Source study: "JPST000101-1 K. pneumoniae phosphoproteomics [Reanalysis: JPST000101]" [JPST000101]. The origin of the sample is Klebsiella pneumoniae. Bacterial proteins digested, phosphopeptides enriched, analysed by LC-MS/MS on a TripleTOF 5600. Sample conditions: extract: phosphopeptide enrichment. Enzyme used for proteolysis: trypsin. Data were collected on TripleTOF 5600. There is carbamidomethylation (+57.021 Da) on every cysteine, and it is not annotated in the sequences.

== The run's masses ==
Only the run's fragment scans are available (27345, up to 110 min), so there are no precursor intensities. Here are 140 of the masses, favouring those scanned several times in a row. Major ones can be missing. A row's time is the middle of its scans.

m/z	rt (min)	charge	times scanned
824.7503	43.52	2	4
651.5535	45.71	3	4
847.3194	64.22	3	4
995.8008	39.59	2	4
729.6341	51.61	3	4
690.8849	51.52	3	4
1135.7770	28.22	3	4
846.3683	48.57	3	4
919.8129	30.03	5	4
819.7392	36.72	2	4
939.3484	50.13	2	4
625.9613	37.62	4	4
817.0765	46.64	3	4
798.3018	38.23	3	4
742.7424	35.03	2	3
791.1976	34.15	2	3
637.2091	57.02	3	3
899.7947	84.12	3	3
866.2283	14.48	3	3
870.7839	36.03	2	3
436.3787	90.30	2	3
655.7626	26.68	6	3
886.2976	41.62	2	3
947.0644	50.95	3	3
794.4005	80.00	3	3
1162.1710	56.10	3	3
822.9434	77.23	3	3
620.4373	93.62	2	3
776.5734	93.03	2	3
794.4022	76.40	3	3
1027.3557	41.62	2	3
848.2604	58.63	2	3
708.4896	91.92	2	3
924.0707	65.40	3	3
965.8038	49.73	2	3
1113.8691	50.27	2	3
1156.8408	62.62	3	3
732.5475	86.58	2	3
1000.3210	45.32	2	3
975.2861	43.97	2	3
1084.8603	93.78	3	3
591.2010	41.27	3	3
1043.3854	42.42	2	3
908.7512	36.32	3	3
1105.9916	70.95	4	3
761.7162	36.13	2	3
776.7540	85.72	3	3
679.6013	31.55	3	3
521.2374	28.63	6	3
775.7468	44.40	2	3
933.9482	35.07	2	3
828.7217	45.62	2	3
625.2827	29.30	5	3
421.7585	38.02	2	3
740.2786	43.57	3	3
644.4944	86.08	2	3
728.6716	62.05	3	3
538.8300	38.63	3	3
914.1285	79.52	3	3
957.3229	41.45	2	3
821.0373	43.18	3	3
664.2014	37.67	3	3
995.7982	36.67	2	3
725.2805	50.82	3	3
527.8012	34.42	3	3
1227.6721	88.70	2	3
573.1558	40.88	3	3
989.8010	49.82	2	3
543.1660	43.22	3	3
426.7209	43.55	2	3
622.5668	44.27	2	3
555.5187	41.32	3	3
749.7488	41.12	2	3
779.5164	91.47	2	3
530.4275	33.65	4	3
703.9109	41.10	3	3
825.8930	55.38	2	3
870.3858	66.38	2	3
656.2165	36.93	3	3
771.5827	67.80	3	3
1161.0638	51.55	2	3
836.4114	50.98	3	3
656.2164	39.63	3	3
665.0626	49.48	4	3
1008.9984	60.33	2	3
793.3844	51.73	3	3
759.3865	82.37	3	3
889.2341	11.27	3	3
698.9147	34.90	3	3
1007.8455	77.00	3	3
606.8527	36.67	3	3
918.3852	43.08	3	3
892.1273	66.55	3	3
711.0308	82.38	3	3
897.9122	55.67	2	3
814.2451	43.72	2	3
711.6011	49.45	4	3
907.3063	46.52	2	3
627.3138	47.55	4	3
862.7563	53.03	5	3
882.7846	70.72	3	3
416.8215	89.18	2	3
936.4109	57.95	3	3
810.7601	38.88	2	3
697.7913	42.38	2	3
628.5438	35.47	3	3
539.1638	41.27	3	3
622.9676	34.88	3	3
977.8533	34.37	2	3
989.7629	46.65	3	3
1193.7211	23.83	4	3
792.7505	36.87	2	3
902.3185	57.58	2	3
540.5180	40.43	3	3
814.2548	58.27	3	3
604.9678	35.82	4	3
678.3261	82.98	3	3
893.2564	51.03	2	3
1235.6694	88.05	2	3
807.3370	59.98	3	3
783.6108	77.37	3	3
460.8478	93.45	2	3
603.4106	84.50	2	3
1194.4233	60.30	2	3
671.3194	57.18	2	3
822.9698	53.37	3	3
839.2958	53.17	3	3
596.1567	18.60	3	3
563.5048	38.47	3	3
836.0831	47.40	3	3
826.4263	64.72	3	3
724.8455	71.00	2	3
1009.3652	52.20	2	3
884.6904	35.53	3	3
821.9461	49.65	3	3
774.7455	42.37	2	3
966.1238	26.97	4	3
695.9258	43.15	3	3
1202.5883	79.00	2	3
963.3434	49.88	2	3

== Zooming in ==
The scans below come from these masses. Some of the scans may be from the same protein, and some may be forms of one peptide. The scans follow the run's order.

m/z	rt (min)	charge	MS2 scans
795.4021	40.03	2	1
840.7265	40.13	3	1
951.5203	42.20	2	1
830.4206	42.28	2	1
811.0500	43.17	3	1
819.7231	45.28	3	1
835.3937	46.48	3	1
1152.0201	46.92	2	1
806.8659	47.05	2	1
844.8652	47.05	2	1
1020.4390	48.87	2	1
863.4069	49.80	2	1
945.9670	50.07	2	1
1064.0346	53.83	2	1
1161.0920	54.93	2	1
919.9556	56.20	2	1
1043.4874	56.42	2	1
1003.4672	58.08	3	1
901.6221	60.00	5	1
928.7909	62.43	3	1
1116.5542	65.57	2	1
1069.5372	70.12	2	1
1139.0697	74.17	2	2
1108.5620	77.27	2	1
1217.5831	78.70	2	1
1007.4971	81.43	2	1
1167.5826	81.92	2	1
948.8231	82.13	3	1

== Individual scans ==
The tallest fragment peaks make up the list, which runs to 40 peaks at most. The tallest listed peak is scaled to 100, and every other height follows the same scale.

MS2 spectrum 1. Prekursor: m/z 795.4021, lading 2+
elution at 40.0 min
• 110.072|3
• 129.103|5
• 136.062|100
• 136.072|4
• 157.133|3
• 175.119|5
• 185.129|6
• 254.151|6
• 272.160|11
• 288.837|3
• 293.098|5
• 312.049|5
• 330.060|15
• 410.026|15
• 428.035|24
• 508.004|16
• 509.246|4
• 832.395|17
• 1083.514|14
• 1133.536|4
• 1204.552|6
Best candidate: IASLADSVSNAQEQR selected as M+1 0.90
Peak annotations: {"175.119": "y1", "832.395": "y7", "1133.536": "y10", "1204.552": "y11", "185.129": "b2", "272.160": "b3", "254.151": "b3-H2O", "157.133": "a2"}

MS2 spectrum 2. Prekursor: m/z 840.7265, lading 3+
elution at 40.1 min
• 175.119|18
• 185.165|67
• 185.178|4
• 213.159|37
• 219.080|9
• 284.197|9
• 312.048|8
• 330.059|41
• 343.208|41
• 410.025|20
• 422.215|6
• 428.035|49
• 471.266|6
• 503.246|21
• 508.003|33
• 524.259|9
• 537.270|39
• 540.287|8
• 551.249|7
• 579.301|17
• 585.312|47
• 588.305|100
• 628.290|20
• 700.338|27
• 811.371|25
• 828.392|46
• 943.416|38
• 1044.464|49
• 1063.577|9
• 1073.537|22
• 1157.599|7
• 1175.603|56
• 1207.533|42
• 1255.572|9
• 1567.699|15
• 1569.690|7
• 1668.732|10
Best candidate: LVAM(ox)GGIGHTSCLYTDQDNQPAR 0.99
Peak annotations: {"175.119": "y1", "343.208": "y3", "471.266": "y4", "585.312": "y5", "700.338": "y6", "828.392": "y7", "943.416": "y8", "1044.464": "y9", "1207.533": "y10", "1567.699": "y13", "1668.732": "y14", "213.159": "b2", "284.197": "b3", "811.371": "y7-NH3", "185.165": "a2", "219.080": "internal AM(ox)"}

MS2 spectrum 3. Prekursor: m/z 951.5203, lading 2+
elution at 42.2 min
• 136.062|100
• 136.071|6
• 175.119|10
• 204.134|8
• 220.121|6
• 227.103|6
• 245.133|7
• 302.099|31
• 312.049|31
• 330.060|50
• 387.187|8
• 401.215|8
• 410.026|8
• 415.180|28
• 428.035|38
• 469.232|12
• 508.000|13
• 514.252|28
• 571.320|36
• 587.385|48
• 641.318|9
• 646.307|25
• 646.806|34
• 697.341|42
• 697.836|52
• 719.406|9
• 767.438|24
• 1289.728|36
Best candidate: N(deam)GELVVPAPEKPVPQGAAK 0.85 or anything else 0.15
Peak annotations: {"571.320": "y6", "767.438": "y8", "1289.728": "y13", "302.099": "b3", "415.180": "b4", "514.252": "b5", "387.187": "a4"}

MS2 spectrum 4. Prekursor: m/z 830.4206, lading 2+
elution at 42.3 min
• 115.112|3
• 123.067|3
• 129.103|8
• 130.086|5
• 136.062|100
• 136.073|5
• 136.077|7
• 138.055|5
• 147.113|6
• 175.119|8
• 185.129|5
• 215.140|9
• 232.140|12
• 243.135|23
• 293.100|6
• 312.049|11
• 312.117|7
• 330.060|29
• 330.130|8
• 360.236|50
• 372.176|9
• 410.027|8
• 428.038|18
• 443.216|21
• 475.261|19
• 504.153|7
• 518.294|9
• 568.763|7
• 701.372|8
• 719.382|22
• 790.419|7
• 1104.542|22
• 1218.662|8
Best candidate: IEEALGEQAPFN(deam)GRK 0.99
Peak annotations: {"147.113": "y1", "360.236": "y3", "475.261": "y4", "719.382": "y6", "790.419": "y7", "1104.542": "y10", "243.135": "b2", "372.176": "b3", "443.216": "b4", "129.103": "y1-H2O", "130.086": "y1-NH3", "215.140": "a2", "185.129": "internal AL", "312.117": "internal EEA-H2O", "330.130": "internal EEA"}

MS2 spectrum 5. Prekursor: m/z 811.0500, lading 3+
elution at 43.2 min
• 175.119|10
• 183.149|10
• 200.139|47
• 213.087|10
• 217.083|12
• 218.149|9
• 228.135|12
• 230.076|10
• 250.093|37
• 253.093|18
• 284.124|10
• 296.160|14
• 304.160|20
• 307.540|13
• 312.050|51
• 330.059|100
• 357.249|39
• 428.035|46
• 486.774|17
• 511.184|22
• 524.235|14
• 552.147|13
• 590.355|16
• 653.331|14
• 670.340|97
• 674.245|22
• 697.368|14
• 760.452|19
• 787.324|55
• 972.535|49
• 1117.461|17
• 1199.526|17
Best candidate: HDEEYLTDNINDPDAVSEVKK 0.90
Peak annotations: {"590.355": "y5", "760.452": "y7", "972.535": "y9", "486.774": "y9^2+", "253.093": "b2", "511.184": "b4", "674.245": "b5", "787.324": "b6", "1117.461": "b9", "357.249": "y3-NH3", "284.124": "internal PDA"}

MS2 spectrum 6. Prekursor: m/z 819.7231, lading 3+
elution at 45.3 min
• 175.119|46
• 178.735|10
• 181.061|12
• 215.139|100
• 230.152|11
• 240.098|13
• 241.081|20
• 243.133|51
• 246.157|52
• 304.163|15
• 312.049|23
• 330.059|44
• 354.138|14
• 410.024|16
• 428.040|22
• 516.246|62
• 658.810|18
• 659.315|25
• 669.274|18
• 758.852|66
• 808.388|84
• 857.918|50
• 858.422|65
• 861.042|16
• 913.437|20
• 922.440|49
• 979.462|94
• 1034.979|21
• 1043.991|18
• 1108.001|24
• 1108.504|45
Best candidate: LEEQNEVVAEAVDRQEENEAR 0.99
Peak annotations: {"175.119": "y1", "246.157": "y2", "516.246": "y8^2+", "658.810": "y11^2+", "758.852": "y13^2+", "808.388": "y14^2+", "857.918": "y15^2+", "922.440": "y16^2+", "979.462": "y17^2+", "243.133": "b2", "913.437": "y16-H2O^2+", "1034.979": "y18-NH3^2+", "215.139": "a2", "659.315": "y11^2+ iso1", "858.422": "y15^2+ iso1"}

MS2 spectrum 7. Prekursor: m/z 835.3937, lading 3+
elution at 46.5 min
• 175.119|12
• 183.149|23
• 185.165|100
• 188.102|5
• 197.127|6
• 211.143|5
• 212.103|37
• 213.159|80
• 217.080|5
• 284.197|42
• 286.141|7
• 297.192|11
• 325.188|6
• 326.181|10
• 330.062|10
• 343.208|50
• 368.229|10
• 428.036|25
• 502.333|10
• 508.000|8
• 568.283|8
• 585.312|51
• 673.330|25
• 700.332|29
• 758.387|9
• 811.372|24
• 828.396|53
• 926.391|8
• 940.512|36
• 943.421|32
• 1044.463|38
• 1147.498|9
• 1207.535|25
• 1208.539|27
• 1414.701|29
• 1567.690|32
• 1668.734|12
Relative to scan 2, this peptide measures about 16.00 Da lighter. Shared peaks include that scan's y5, y6, y7, y8, y9, y10, y13 and y14.
Best candidate: LVAMGGIGHTSCLYTDQDNQPAR 0.99
Peak annotations: {"175.119": "y1", "343.208": "y3", "585.312": "y5", "700.332": "y6", "828.396": "y7", "943.421": "y8", "1044.463": "y9", "1207.535": "y10", "1567.690": "y13", "1668.734": "y14", "213.159": "b2", "284.197": "b3", "326.181": "y3-NH3", "568.283": "y5-NH3", "811.372": "y7-NH3", "926.391": "y8-NH3", "185.165": "a2", "217.080": "internal TD", "1208.539": "y10 iso1"}

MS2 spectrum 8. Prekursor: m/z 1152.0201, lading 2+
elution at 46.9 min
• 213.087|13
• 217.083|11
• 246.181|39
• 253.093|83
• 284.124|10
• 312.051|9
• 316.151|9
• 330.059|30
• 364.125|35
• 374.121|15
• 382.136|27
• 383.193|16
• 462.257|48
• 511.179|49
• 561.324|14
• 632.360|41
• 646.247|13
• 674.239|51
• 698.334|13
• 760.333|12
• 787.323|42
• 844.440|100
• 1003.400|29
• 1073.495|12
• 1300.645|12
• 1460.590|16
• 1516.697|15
Relative to scan 5, this peptide measures about 128.10 Da lighter. Recurring here: scan 5's b2, b4, b5 and b6. Moved by the same mass: scan 5's y5 to 462.257 (y4 here), y7 to 632.360 (y6 here), y9 to 844.440 (y8 here).
Best candidate: HDEEYLTDNINDPDAVSEVK 0.99
Peak annotations: {"246.181": "y2", "462.257": "y4", "561.324": "y5", "632.360": "y6", "844.440": "y8", "1073.495": "y10", "1300.645": "y12", "1516.697": "y14", "253.093": "b2", "382.136": "b3", "511.179": "b4", "674.239": "b5", "787.323": "b6", "1003.400": "b8", "364.125": "b3-H2O", "646.247": "a5", "213.087": "internal DP", "217.083": "internal TD", "284.124": "internal PDA", "316.151": "internal VSE", "374.121": "internal DEE", "383.193": "internal PDAV"}

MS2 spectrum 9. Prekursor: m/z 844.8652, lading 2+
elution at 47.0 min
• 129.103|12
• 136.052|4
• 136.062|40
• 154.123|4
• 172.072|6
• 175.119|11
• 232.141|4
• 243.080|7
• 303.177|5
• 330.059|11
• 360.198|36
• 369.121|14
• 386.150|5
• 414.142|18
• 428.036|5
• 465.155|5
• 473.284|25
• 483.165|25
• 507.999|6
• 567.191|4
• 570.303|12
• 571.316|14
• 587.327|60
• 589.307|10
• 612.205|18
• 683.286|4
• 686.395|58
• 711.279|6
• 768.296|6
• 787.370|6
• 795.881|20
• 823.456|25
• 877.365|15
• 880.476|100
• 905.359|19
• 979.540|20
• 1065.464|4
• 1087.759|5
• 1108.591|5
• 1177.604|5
Best candidate: (pyro)-QMGNS(ph)EVGHVNLGAGR 0.99
Peak annotations: {"175.119": "y1", "232.141": "y2", "303.177": "y3", "360.198": "y4", "473.284": "y5", "587.327": "y6", "686.395": "y7", "823.456": "y8", "880.476": "y9", "979.540": "y10", "1108.591": "y11", "243.080": "b2", "414.142": "b4", "570.303": "y6-NH3", "1177.604": "y12-H3PO4", "589.307": "y12-H3PO4^2+", "483.165": "b5-H3PO4", "612.205": "b6-H3PO4", "711.279": "b7-H3PO4", "768.296": "b8-H3PO4", "905.359": "b9-H3PO4", "386.150": "a4", "795.881": "precursor-H3PO4^2+", "172.072": "internal GN"}

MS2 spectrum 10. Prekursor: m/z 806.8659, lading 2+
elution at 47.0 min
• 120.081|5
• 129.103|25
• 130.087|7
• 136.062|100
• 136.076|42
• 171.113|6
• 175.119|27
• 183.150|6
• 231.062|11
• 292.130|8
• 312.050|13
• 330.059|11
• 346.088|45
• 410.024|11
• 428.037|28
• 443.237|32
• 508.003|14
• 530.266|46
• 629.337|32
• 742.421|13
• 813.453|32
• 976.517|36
Best candidate: DDDYQYALVSGPNR 0.99
Peak annotations: {"175.119": "y1", "443.237": "y4", "530.266": "y5", "629.337": "y6", "742.421": "y7", "813.453": "y8", "976.517": "y9", "231.062": "b2", "346.088": "b3", "292.130": "internal YQ", "136.076": "Y immonium"}

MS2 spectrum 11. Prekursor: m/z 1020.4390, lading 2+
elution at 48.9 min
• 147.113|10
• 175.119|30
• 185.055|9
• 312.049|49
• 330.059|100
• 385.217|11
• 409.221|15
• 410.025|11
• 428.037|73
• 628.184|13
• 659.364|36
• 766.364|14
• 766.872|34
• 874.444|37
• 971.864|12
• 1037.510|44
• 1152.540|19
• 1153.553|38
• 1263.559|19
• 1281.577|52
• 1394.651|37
Best candidate: GGGDDDEIEDYSQHLAYR 0.90
Peak annotations: {"175.119": "y1", "409.221": "y3", "659.364": "y5", "874.444": "y7", "1037.510": "y8", "1152.540": "y9", "1281.577": "y10", "1394.651": "y11", "1263.559": "y10-H2O", "628.184": "b7-H2O"}

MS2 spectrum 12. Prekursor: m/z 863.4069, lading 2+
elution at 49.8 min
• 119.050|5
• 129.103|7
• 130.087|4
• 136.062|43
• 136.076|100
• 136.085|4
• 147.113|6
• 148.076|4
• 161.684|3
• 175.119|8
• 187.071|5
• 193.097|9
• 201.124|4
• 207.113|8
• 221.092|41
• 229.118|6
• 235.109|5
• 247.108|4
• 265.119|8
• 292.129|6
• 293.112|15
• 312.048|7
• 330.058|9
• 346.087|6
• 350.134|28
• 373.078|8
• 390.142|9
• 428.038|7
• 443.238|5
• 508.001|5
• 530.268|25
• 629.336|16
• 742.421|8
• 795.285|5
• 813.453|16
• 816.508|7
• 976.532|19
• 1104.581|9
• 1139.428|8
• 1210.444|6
Against scan 10, this peptide measures about 113.08 Da heavier. Recurring here: that scan's y1, y4, y5, y6, y7 and y8.
Best candidate: LDDDYQYALVSGPNR 0.99
Peak annotations: {"175.119": "y1", "443.238": "y4", "530.268": "y5", "629.336": "y6", "742.421": "y7", "813.453": "y8", "1104.581": "y10", "229.118": "b2", "201.124": "a2", "207.113": "internal YA-CO", "235.109": "internal YA", "292.129": "internal YQ", "346.087": "internal DDD", "136.076": "Y immonium"}

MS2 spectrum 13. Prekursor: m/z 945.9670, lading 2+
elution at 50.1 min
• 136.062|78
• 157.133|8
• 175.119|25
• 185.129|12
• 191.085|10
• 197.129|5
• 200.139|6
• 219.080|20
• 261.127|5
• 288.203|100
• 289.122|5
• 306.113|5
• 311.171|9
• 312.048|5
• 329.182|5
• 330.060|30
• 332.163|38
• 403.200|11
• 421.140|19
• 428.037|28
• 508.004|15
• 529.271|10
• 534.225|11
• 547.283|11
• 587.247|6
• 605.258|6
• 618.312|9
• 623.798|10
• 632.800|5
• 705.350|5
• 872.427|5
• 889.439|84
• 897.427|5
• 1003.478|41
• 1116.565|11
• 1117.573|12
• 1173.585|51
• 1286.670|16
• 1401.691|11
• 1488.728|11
Best candidate: AIM(ox)ASDLGLNPSSAGSDIR 0.99
Peak annotations: {"175.119": "y1", "288.203": "y2", "547.283": "y5", "618.312": "y6", "705.350": "y7", "889.439": "y9", "1003.478": "y10", "1116.565": "y11", "1173.585": "y12", "1286.670": "y13", "185.129": "b2", "332.163": "b3", "403.200": "b4", "605.258": "b6", "529.271": "y5-H2O", "587.247": "b6-H2O", "157.133": "a2", "191.085": "internal M(ox)A-CO", "219.080": "internal M(ox)A", "261.127": "internal IM(ox)", "306.113": "internal M(ox)AS", "421.140": "internal M(ox)ASD", "1117.573": "y11 iso1"}

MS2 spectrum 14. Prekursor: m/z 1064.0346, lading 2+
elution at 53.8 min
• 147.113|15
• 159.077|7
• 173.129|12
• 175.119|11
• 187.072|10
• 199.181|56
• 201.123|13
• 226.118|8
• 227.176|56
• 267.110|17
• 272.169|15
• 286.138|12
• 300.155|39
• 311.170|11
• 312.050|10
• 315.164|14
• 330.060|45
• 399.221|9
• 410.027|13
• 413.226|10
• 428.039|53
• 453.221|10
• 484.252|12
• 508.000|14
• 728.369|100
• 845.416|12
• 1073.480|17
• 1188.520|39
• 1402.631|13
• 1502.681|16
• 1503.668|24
Best candidate: ILIGEVTNVDESEPFAHEK 0.90
Peak annotations: {"147.113": "y1", "484.252": "y4", "728.369": "y6", "1188.520": "y10", "1502.681": "y13", "227.176": "b2", "199.181": "a2", "159.077": "internal GE-CO", "173.129": "internal VT-CO", "187.072": "internal GE", "201.123": "internal VT", "267.110": "internal HE", "286.138": "internal GEV", "300.155": "internal IGE", "315.164": "internal VTN"}

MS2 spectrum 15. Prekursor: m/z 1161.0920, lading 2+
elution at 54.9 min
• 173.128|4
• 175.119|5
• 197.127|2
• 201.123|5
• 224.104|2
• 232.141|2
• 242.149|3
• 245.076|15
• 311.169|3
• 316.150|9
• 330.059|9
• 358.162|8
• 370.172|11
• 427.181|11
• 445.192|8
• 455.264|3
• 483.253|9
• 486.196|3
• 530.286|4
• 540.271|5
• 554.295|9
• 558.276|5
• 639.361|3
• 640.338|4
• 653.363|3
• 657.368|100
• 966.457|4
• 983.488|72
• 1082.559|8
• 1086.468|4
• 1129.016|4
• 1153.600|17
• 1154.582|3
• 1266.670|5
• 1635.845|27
Best candidate: SLDELQPGSQIAVPNDPTNLGR 0.99
Peak annotations: {"175.119": "y1", "232.141": "y2", "657.368": "y6", "983.488": "y9", "1082.559": "y10", "1153.600": "y11", "1266.670": "y12", "1635.845": "y16", "201.123": "b2", "316.150": "b3", "445.192": "b4", "558.276": "b5", "639.361": "y6-H2O", "640.338": "y6-NH3", "966.457": "y9-NH3", "427.181": "b4-H2O", "540.271": "b5-H2O", "173.128": "a2", "530.286": "a5", "197.127": "internal VP", "242.149": "internal LQ", "245.076": "internal DE", "311.169": "internal VPN", "358.162": "internal LDE", "370.172": "internal QPGS", "483.253": "internal PGSQI", "554.295": "internal PGSQIA"}

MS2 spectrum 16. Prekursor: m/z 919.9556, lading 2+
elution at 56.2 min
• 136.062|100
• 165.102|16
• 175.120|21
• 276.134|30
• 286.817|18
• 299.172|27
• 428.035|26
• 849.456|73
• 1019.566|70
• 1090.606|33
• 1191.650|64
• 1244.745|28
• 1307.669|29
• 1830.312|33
Best candidate: GEFQADTAVAGLQAAYAR 0.90
Peak annotations: {"175.120": "y1", "849.456": "y8", "1019.566": "y10", "1090.606": "y11", "1191.650": "y12", "276.134": "internal FQ", "299.172": "internal GLQ"}

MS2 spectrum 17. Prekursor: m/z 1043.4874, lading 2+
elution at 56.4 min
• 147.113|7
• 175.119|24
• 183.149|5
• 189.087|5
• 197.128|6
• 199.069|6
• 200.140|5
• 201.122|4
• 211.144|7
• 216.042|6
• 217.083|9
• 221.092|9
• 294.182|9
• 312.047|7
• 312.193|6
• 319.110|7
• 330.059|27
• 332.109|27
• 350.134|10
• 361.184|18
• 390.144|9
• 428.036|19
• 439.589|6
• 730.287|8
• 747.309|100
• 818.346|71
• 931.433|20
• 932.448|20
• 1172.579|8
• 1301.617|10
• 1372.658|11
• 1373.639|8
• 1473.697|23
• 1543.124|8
Best candidate: SEDAPITAEQLLAPCEGER 0.99
Peak annotations: {"175.119": "y1", "361.184": "y3", "747.309": "y6", "818.346": "y7", "931.433": "y8", "1172.579": "y10", "1301.617": "y11", "1372.658": "y12", "1473.697": "y13", "217.083": "b2", "332.109": "b3", "730.287": "y6-NH3", "199.069": "b2-H2O", "189.087": "a2", "183.149": "internal PI-CO", "211.144": "internal PI", "294.182": "internal PIT-H2O", "312.193": "internal PIT"}

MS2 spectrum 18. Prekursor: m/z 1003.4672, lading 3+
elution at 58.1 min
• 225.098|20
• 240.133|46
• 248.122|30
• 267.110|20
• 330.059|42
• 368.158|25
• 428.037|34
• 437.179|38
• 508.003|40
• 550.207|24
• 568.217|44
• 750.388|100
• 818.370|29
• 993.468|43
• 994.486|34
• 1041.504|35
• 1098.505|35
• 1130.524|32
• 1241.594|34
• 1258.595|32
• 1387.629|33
Best candidate: ETHSMLLDVLSEQHEQHQDLFNSNR selected as M+1 0.90
Peak annotations: {"750.388": "y6", "993.468": "y8", "1130.524": "y9", "1258.595": "y10", "1387.629": "y11", "1098.505": "y18^2+", "368.158": "b3", "818.370": "y13-NH3^2+", "437.179": "b4-H2O", "568.217": "b5-H2O", "225.098": "internal HS", "267.110": "internal HE"}

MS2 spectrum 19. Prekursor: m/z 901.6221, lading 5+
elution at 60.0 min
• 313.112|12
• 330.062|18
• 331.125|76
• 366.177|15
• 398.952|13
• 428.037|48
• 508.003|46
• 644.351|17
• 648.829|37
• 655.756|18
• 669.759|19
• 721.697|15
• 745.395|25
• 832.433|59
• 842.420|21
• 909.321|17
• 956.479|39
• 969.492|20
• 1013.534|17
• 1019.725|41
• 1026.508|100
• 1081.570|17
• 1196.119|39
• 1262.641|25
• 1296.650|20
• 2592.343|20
Best candidate: none found

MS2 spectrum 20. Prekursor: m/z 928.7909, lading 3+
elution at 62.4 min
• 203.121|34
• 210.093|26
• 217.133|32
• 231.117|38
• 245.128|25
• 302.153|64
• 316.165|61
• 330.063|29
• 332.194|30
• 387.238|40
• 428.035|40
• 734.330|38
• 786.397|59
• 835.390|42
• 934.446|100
Best candidate: MVAITTTSGTGSEVTPFAVVTDDATGQK 0.60 or anything else 0.40
Peak annotations: {"332.194": "y3", "734.330": "y7", "835.390": "y8", "934.446": "y9", "231.117": "b2", "302.153": "b3", "203.121": "a2", "217.133": "internal PF-CO", "245.128": "internal PF", "316.165": "internal PFA"}

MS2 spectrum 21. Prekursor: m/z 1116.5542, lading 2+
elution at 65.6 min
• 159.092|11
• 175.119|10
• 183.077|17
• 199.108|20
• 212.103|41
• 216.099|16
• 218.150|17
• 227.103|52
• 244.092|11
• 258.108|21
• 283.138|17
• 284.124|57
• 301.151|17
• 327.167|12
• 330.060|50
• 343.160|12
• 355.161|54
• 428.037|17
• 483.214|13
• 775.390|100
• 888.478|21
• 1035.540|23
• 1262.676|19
Best candidate: EAGAPEGAWTNLFISQDQVAK 0.90
Peak annotations: {"218.150": "y2", "775.390": "y7", "888.478": "y8", "1035.540": "y9", "1262.676": "y11", "258.108": "b3", "183.077": "b2-H2O", "284.124": "internal PEG", "343.160": "internal DQV", "355.161": "internal GAPE", "159.092": "W immonium"}

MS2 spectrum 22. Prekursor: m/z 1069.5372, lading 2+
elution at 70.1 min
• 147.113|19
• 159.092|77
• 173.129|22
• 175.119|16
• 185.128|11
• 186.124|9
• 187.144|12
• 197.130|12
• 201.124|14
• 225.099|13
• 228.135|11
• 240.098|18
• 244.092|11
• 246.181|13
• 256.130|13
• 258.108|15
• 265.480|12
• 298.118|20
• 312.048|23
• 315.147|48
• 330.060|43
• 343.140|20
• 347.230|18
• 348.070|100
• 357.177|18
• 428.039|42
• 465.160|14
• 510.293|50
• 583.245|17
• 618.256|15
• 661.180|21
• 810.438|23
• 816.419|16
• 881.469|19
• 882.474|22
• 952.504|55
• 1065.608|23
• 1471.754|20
Best candidate: SSWQEVNELIAASNVYTVK 0.90
Peak annotations: {"147.113": "y1", "246.181": "y2", "347.230": "y3", "510.293": "y4", "810.438": "y7", "881.469": "y8", "952.504": "y9", "1065.608": "y10", "618.256": "b5", "343.140": "b3-H2O", "357.177": "internal QEV", "159.092": "W immonium"}

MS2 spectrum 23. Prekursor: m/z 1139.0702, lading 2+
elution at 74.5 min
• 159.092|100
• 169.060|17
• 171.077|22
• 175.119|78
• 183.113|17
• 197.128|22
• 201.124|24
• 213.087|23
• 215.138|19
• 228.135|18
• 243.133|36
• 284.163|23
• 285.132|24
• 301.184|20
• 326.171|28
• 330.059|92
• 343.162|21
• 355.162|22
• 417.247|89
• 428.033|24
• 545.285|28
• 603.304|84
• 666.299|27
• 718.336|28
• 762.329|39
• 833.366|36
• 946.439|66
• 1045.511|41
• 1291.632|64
Best candidate: STLELGGNDVFVVLDDADLER 0.90
Peak annotations: {"175.119": "y1", "417.247": "y3", "603.304": "y5", "718.336": "y6", "833.366": "y7", "946.439": "y8", "1045.511": "y9", "1291.632": "y11", "171.077": "b2-H2O", "284.163": "b3-H2O", "197.128": "internal TL-H2O", "215.138": "internal TL", "228.135": "internal LGG", "243.133": "internal LE"}

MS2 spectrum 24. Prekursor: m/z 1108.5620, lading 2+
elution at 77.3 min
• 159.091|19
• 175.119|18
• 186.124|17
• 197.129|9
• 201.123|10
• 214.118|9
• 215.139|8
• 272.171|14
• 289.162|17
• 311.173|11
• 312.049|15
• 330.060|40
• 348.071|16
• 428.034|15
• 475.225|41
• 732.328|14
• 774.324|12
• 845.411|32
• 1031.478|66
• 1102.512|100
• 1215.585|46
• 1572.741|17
Best candidate: TTLGASLEDLLAGELQEGENR 0.90
Peak annotations: {"175.119": "y1", "289.162": "y2", "475.225": "y4", "732.328": "y6", "845.411": "y7", "1031.478": "y9", "1102.512": "y10", "1215.585": "y11", "1572.741": "y14", "197.129": "internal TL-H2O", "201.123": "internal SL", "215.139": "internal TL"}

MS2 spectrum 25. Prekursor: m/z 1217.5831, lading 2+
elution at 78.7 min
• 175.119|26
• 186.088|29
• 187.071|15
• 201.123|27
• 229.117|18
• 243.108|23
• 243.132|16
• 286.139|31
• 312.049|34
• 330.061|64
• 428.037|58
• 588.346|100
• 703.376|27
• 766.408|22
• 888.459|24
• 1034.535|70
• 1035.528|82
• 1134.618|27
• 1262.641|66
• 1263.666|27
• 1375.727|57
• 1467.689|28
Best candidate: DLGIEDN(deam)DWIEVFNANGALTAR 0.45 or DLGIEDNDWIEVFNANGALTAR selected as M+1 0.20 or DLGIEDNDWIEVFNAN(deam)GALTAR 0.20
Either deamidation, or the instrument picked a heavier isotope.
Peak annotations (best match): {"175.119": "y1", "588.346": "y6", "1034.535": "y10", "1262.641": "y12", "1375.727": "y13", "229.117": "b2", "286.139": "b3", "201.123": "a2", "186.088": "internal NA", "243.108": "internal ANG", "243.132": "internal IE"}

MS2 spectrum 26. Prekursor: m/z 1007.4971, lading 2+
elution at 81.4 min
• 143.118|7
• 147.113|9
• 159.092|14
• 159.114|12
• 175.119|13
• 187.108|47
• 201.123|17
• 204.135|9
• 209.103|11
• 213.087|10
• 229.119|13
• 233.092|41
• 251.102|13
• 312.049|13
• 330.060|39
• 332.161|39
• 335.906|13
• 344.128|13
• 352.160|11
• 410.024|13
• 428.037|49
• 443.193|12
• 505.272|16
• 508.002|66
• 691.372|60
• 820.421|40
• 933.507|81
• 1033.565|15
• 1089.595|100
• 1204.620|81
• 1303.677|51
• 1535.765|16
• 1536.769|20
Best candidate: YSVETMVDGVIESVTQTR 0.99
Peak annotations: {"175.119": "y1", "505.272": "y4", "691.372": "y6", "820.421": "y7", "933.507": "y8", "1089.595": "y10", "1204.620": "y11", "1303.677": "y12", "1535.765": "y14", "251.102": "b2", "233.092": "b2-H2O", "332.161": "b3-H2O", "159.114": "internal SV-CO", "187.108": "internal SV", "201.123": "internal VT", "229.119": "internal VE", "1536.769": "y14 iso1"}

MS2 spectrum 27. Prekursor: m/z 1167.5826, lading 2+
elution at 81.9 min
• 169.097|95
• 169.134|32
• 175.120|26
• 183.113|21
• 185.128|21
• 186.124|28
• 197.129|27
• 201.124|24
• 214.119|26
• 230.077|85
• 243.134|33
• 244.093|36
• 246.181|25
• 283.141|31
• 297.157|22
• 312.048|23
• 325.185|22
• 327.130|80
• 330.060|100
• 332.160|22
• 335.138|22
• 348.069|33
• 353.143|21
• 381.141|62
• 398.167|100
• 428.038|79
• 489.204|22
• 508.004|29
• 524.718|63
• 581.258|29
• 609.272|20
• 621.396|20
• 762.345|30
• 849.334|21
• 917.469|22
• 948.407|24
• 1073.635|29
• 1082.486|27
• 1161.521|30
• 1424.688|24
Best candidate: DNPAYFEEFFGPVAQIYVVK selected as M+1 0.70 or anything else 0.30
Peak annotations: {"246.181": "y2", "621.396": "y5", "1073.635": "y10", "230.077": "b2", "327.130": "b3", "398.167": "b4", "381.141": "b4-NH3", "283.141": "internal NPA", "325.185": "internal GPVA", "332.160": "internal PAY"}

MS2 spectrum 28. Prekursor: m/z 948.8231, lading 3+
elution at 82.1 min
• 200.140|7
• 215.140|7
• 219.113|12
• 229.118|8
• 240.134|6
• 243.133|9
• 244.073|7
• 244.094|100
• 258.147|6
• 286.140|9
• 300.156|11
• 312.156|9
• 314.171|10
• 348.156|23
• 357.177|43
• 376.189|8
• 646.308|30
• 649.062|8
Best candidate: QDILQDVRAGLQDSLDNGLTLEQFR 0.60 or anything else 0.40
Peak annotations: {"244.094": "b2", "357.177": "b3", "215.140": "internal LT", "229.118": "internal DI", "243.133": "internal LE"}

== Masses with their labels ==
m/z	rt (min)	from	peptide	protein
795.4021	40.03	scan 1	IASLADSVSNAQEQR selected as M+1	mukB
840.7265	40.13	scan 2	LVAM(ox)GGIGHTSCLYTDQDNQPAR	Aldehyde-alcohol dehydrogenase (A0A3S5DIA1)
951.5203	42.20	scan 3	N(deam)GELVVPAPEKPVPQGAAK	gcd
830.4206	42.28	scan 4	IEEALGEQAPFN(deam)GRK	eno
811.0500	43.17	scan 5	HDEEYLTDNINDPDAVSEVKK	parM
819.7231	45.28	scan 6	LEEQNEVVAEAVDRQEENEAR	mukB
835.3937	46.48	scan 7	LVAMGGIGHTSCLYTDQDNQPAR	Aldehyde-alcohol dehydrogenase (A0A3S5DIA1)
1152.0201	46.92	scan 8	HDEEYLTDNINDPDAVSEVK	parM
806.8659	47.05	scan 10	DDDYQYALVSGPNR	Outer membrane lipoprotein Blc (A0A377XJJ6)
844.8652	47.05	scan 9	(pyro)-QMGNS(ph)EVGHVNLGAGR	gpmM
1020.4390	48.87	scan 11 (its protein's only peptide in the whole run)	GGGDDDEIEDYSQHLAYR	terC (rests on one peptide)
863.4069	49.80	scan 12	LDDDYQYALVSGPNR	Outer membrane lipoprotein Blc (A0A377XJJ6)
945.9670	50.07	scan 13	AIM(ox)ASDLGLNPSSAGSDIR	frr
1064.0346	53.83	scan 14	ILIGEVTNVDESEPFAHEK	Aldehyde-alcohol dehydrogenase (A0A3S5DIA1)
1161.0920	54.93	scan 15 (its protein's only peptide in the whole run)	SLDELQPGSQIAVPNDPTNLGR	Lipoprotein (A0A0J2G7X7) (rests on one peptide)
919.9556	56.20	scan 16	GEFQADTAVAGLQAAYAR	gpmM
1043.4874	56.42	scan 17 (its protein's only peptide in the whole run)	SEDAPITAEQLLAPCEGER	aceB (rests on one peptide)
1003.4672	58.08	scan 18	ETHSMLLDVLSEQHEQHQDLFNSNR selected as M+1	mukB
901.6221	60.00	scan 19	unlabelled	-
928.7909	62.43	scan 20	MVAITTTSGTGSEVTPFAVVTDDATGQK (uncertain)	Aldehyde-alcohol dehydrogenase (A0A3S5DIA1), if the peptide is right
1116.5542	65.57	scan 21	EAGAPEGAWTNLFISQDQVAK	NAD-dependent succinate-semialdehyde dehydrogenase (A0AAW8AH77)
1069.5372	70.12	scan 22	SSWQEVNELIAASNVYTVK	nitrate reductase (quinone) (A0A422ZS76)
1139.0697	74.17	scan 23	STLELGGNDVFVVLDDADLER	NAD-dependent succinate-semialdehyde dehydrogenase (A0AAW8AH77)
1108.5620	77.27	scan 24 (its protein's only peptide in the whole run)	TTLGASLEDLLAGELQEGENR	nqrA (rests on one peptide)
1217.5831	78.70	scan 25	DLGIEDN(deam)DWIEVFNANGALTAR (uncertain)	nitrate reductase (quinone) (A0A422ZS76)
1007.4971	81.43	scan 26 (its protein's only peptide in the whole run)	YSVETMVDGVIESVTQTR	Glycosyl transferase family 1 domain-containing protein (Q5XL49) (rests on one peptide)
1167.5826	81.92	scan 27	DNPAYFEEFFGPVAQIYVVK selected as M+1 (uncertain)	NAD-dependent succinate-semialdehyde dehydrogenase (A0AAW8AH77), if the peptide is right
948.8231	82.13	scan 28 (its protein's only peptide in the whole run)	QDILQDVRAGLQDSLDNGLTLEQFR (uncertain)	Phage head morphogenesis protein, SPP1 gp7 family (A0A378H3D6), if the peptide is right (rests on one peptide)

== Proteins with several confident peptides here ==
- Scans 1, 6 and 18: 3 peptides of Chromosome partition protein MukB (mukB, Q937H2). These scans cover residues 364-384, 565-579 and 1278-1302 of its 1479 residues.
- Scans 2, 7 and 14: 2 peptides of Aldehyde-alcohol dehydrogenase (adhE_3, A0A3S5DIA1). These scans cover residues 318-336 and 359-381 of its 904 residues. Scan 20 may belong here too.
- Scans 5 and 8: 2 peptides of Stability/partitioning protein (parM, A0A377WDH1). These scans cover residues 229-249 of its 349 residues.
- Scans 9 and 16: 2 peptides of 2,3-bisphosphoglycerate-independent phosphoglycerate mutase (gpmM, A0AAW8AF86). These scans cover residues 60-75 and 212-229 of its 514 residues.
- Scans 10 and 12: 2 peptides of Outer membrane lipoprotein Blc (blc_2, A0A377XJJ6). These scans cover residues 121-135 of its 184 residues.
- Scans 21 and 23: 2 peptides of NAD-dependent succinate-semialdehyde dehydrogenase (Q6294_23510, A0AAW8AH77). These scans cover residues 173-193 and 226-246 of its 456 residues. Scan 27 may belong here too.
- Scans 22 and 25: 2 peptides of nitrate reductase (quinone) (BL124_00017120, A0A422ZS76). These scans cover residues 161-179 and 1127-1148 of its 1247 residues.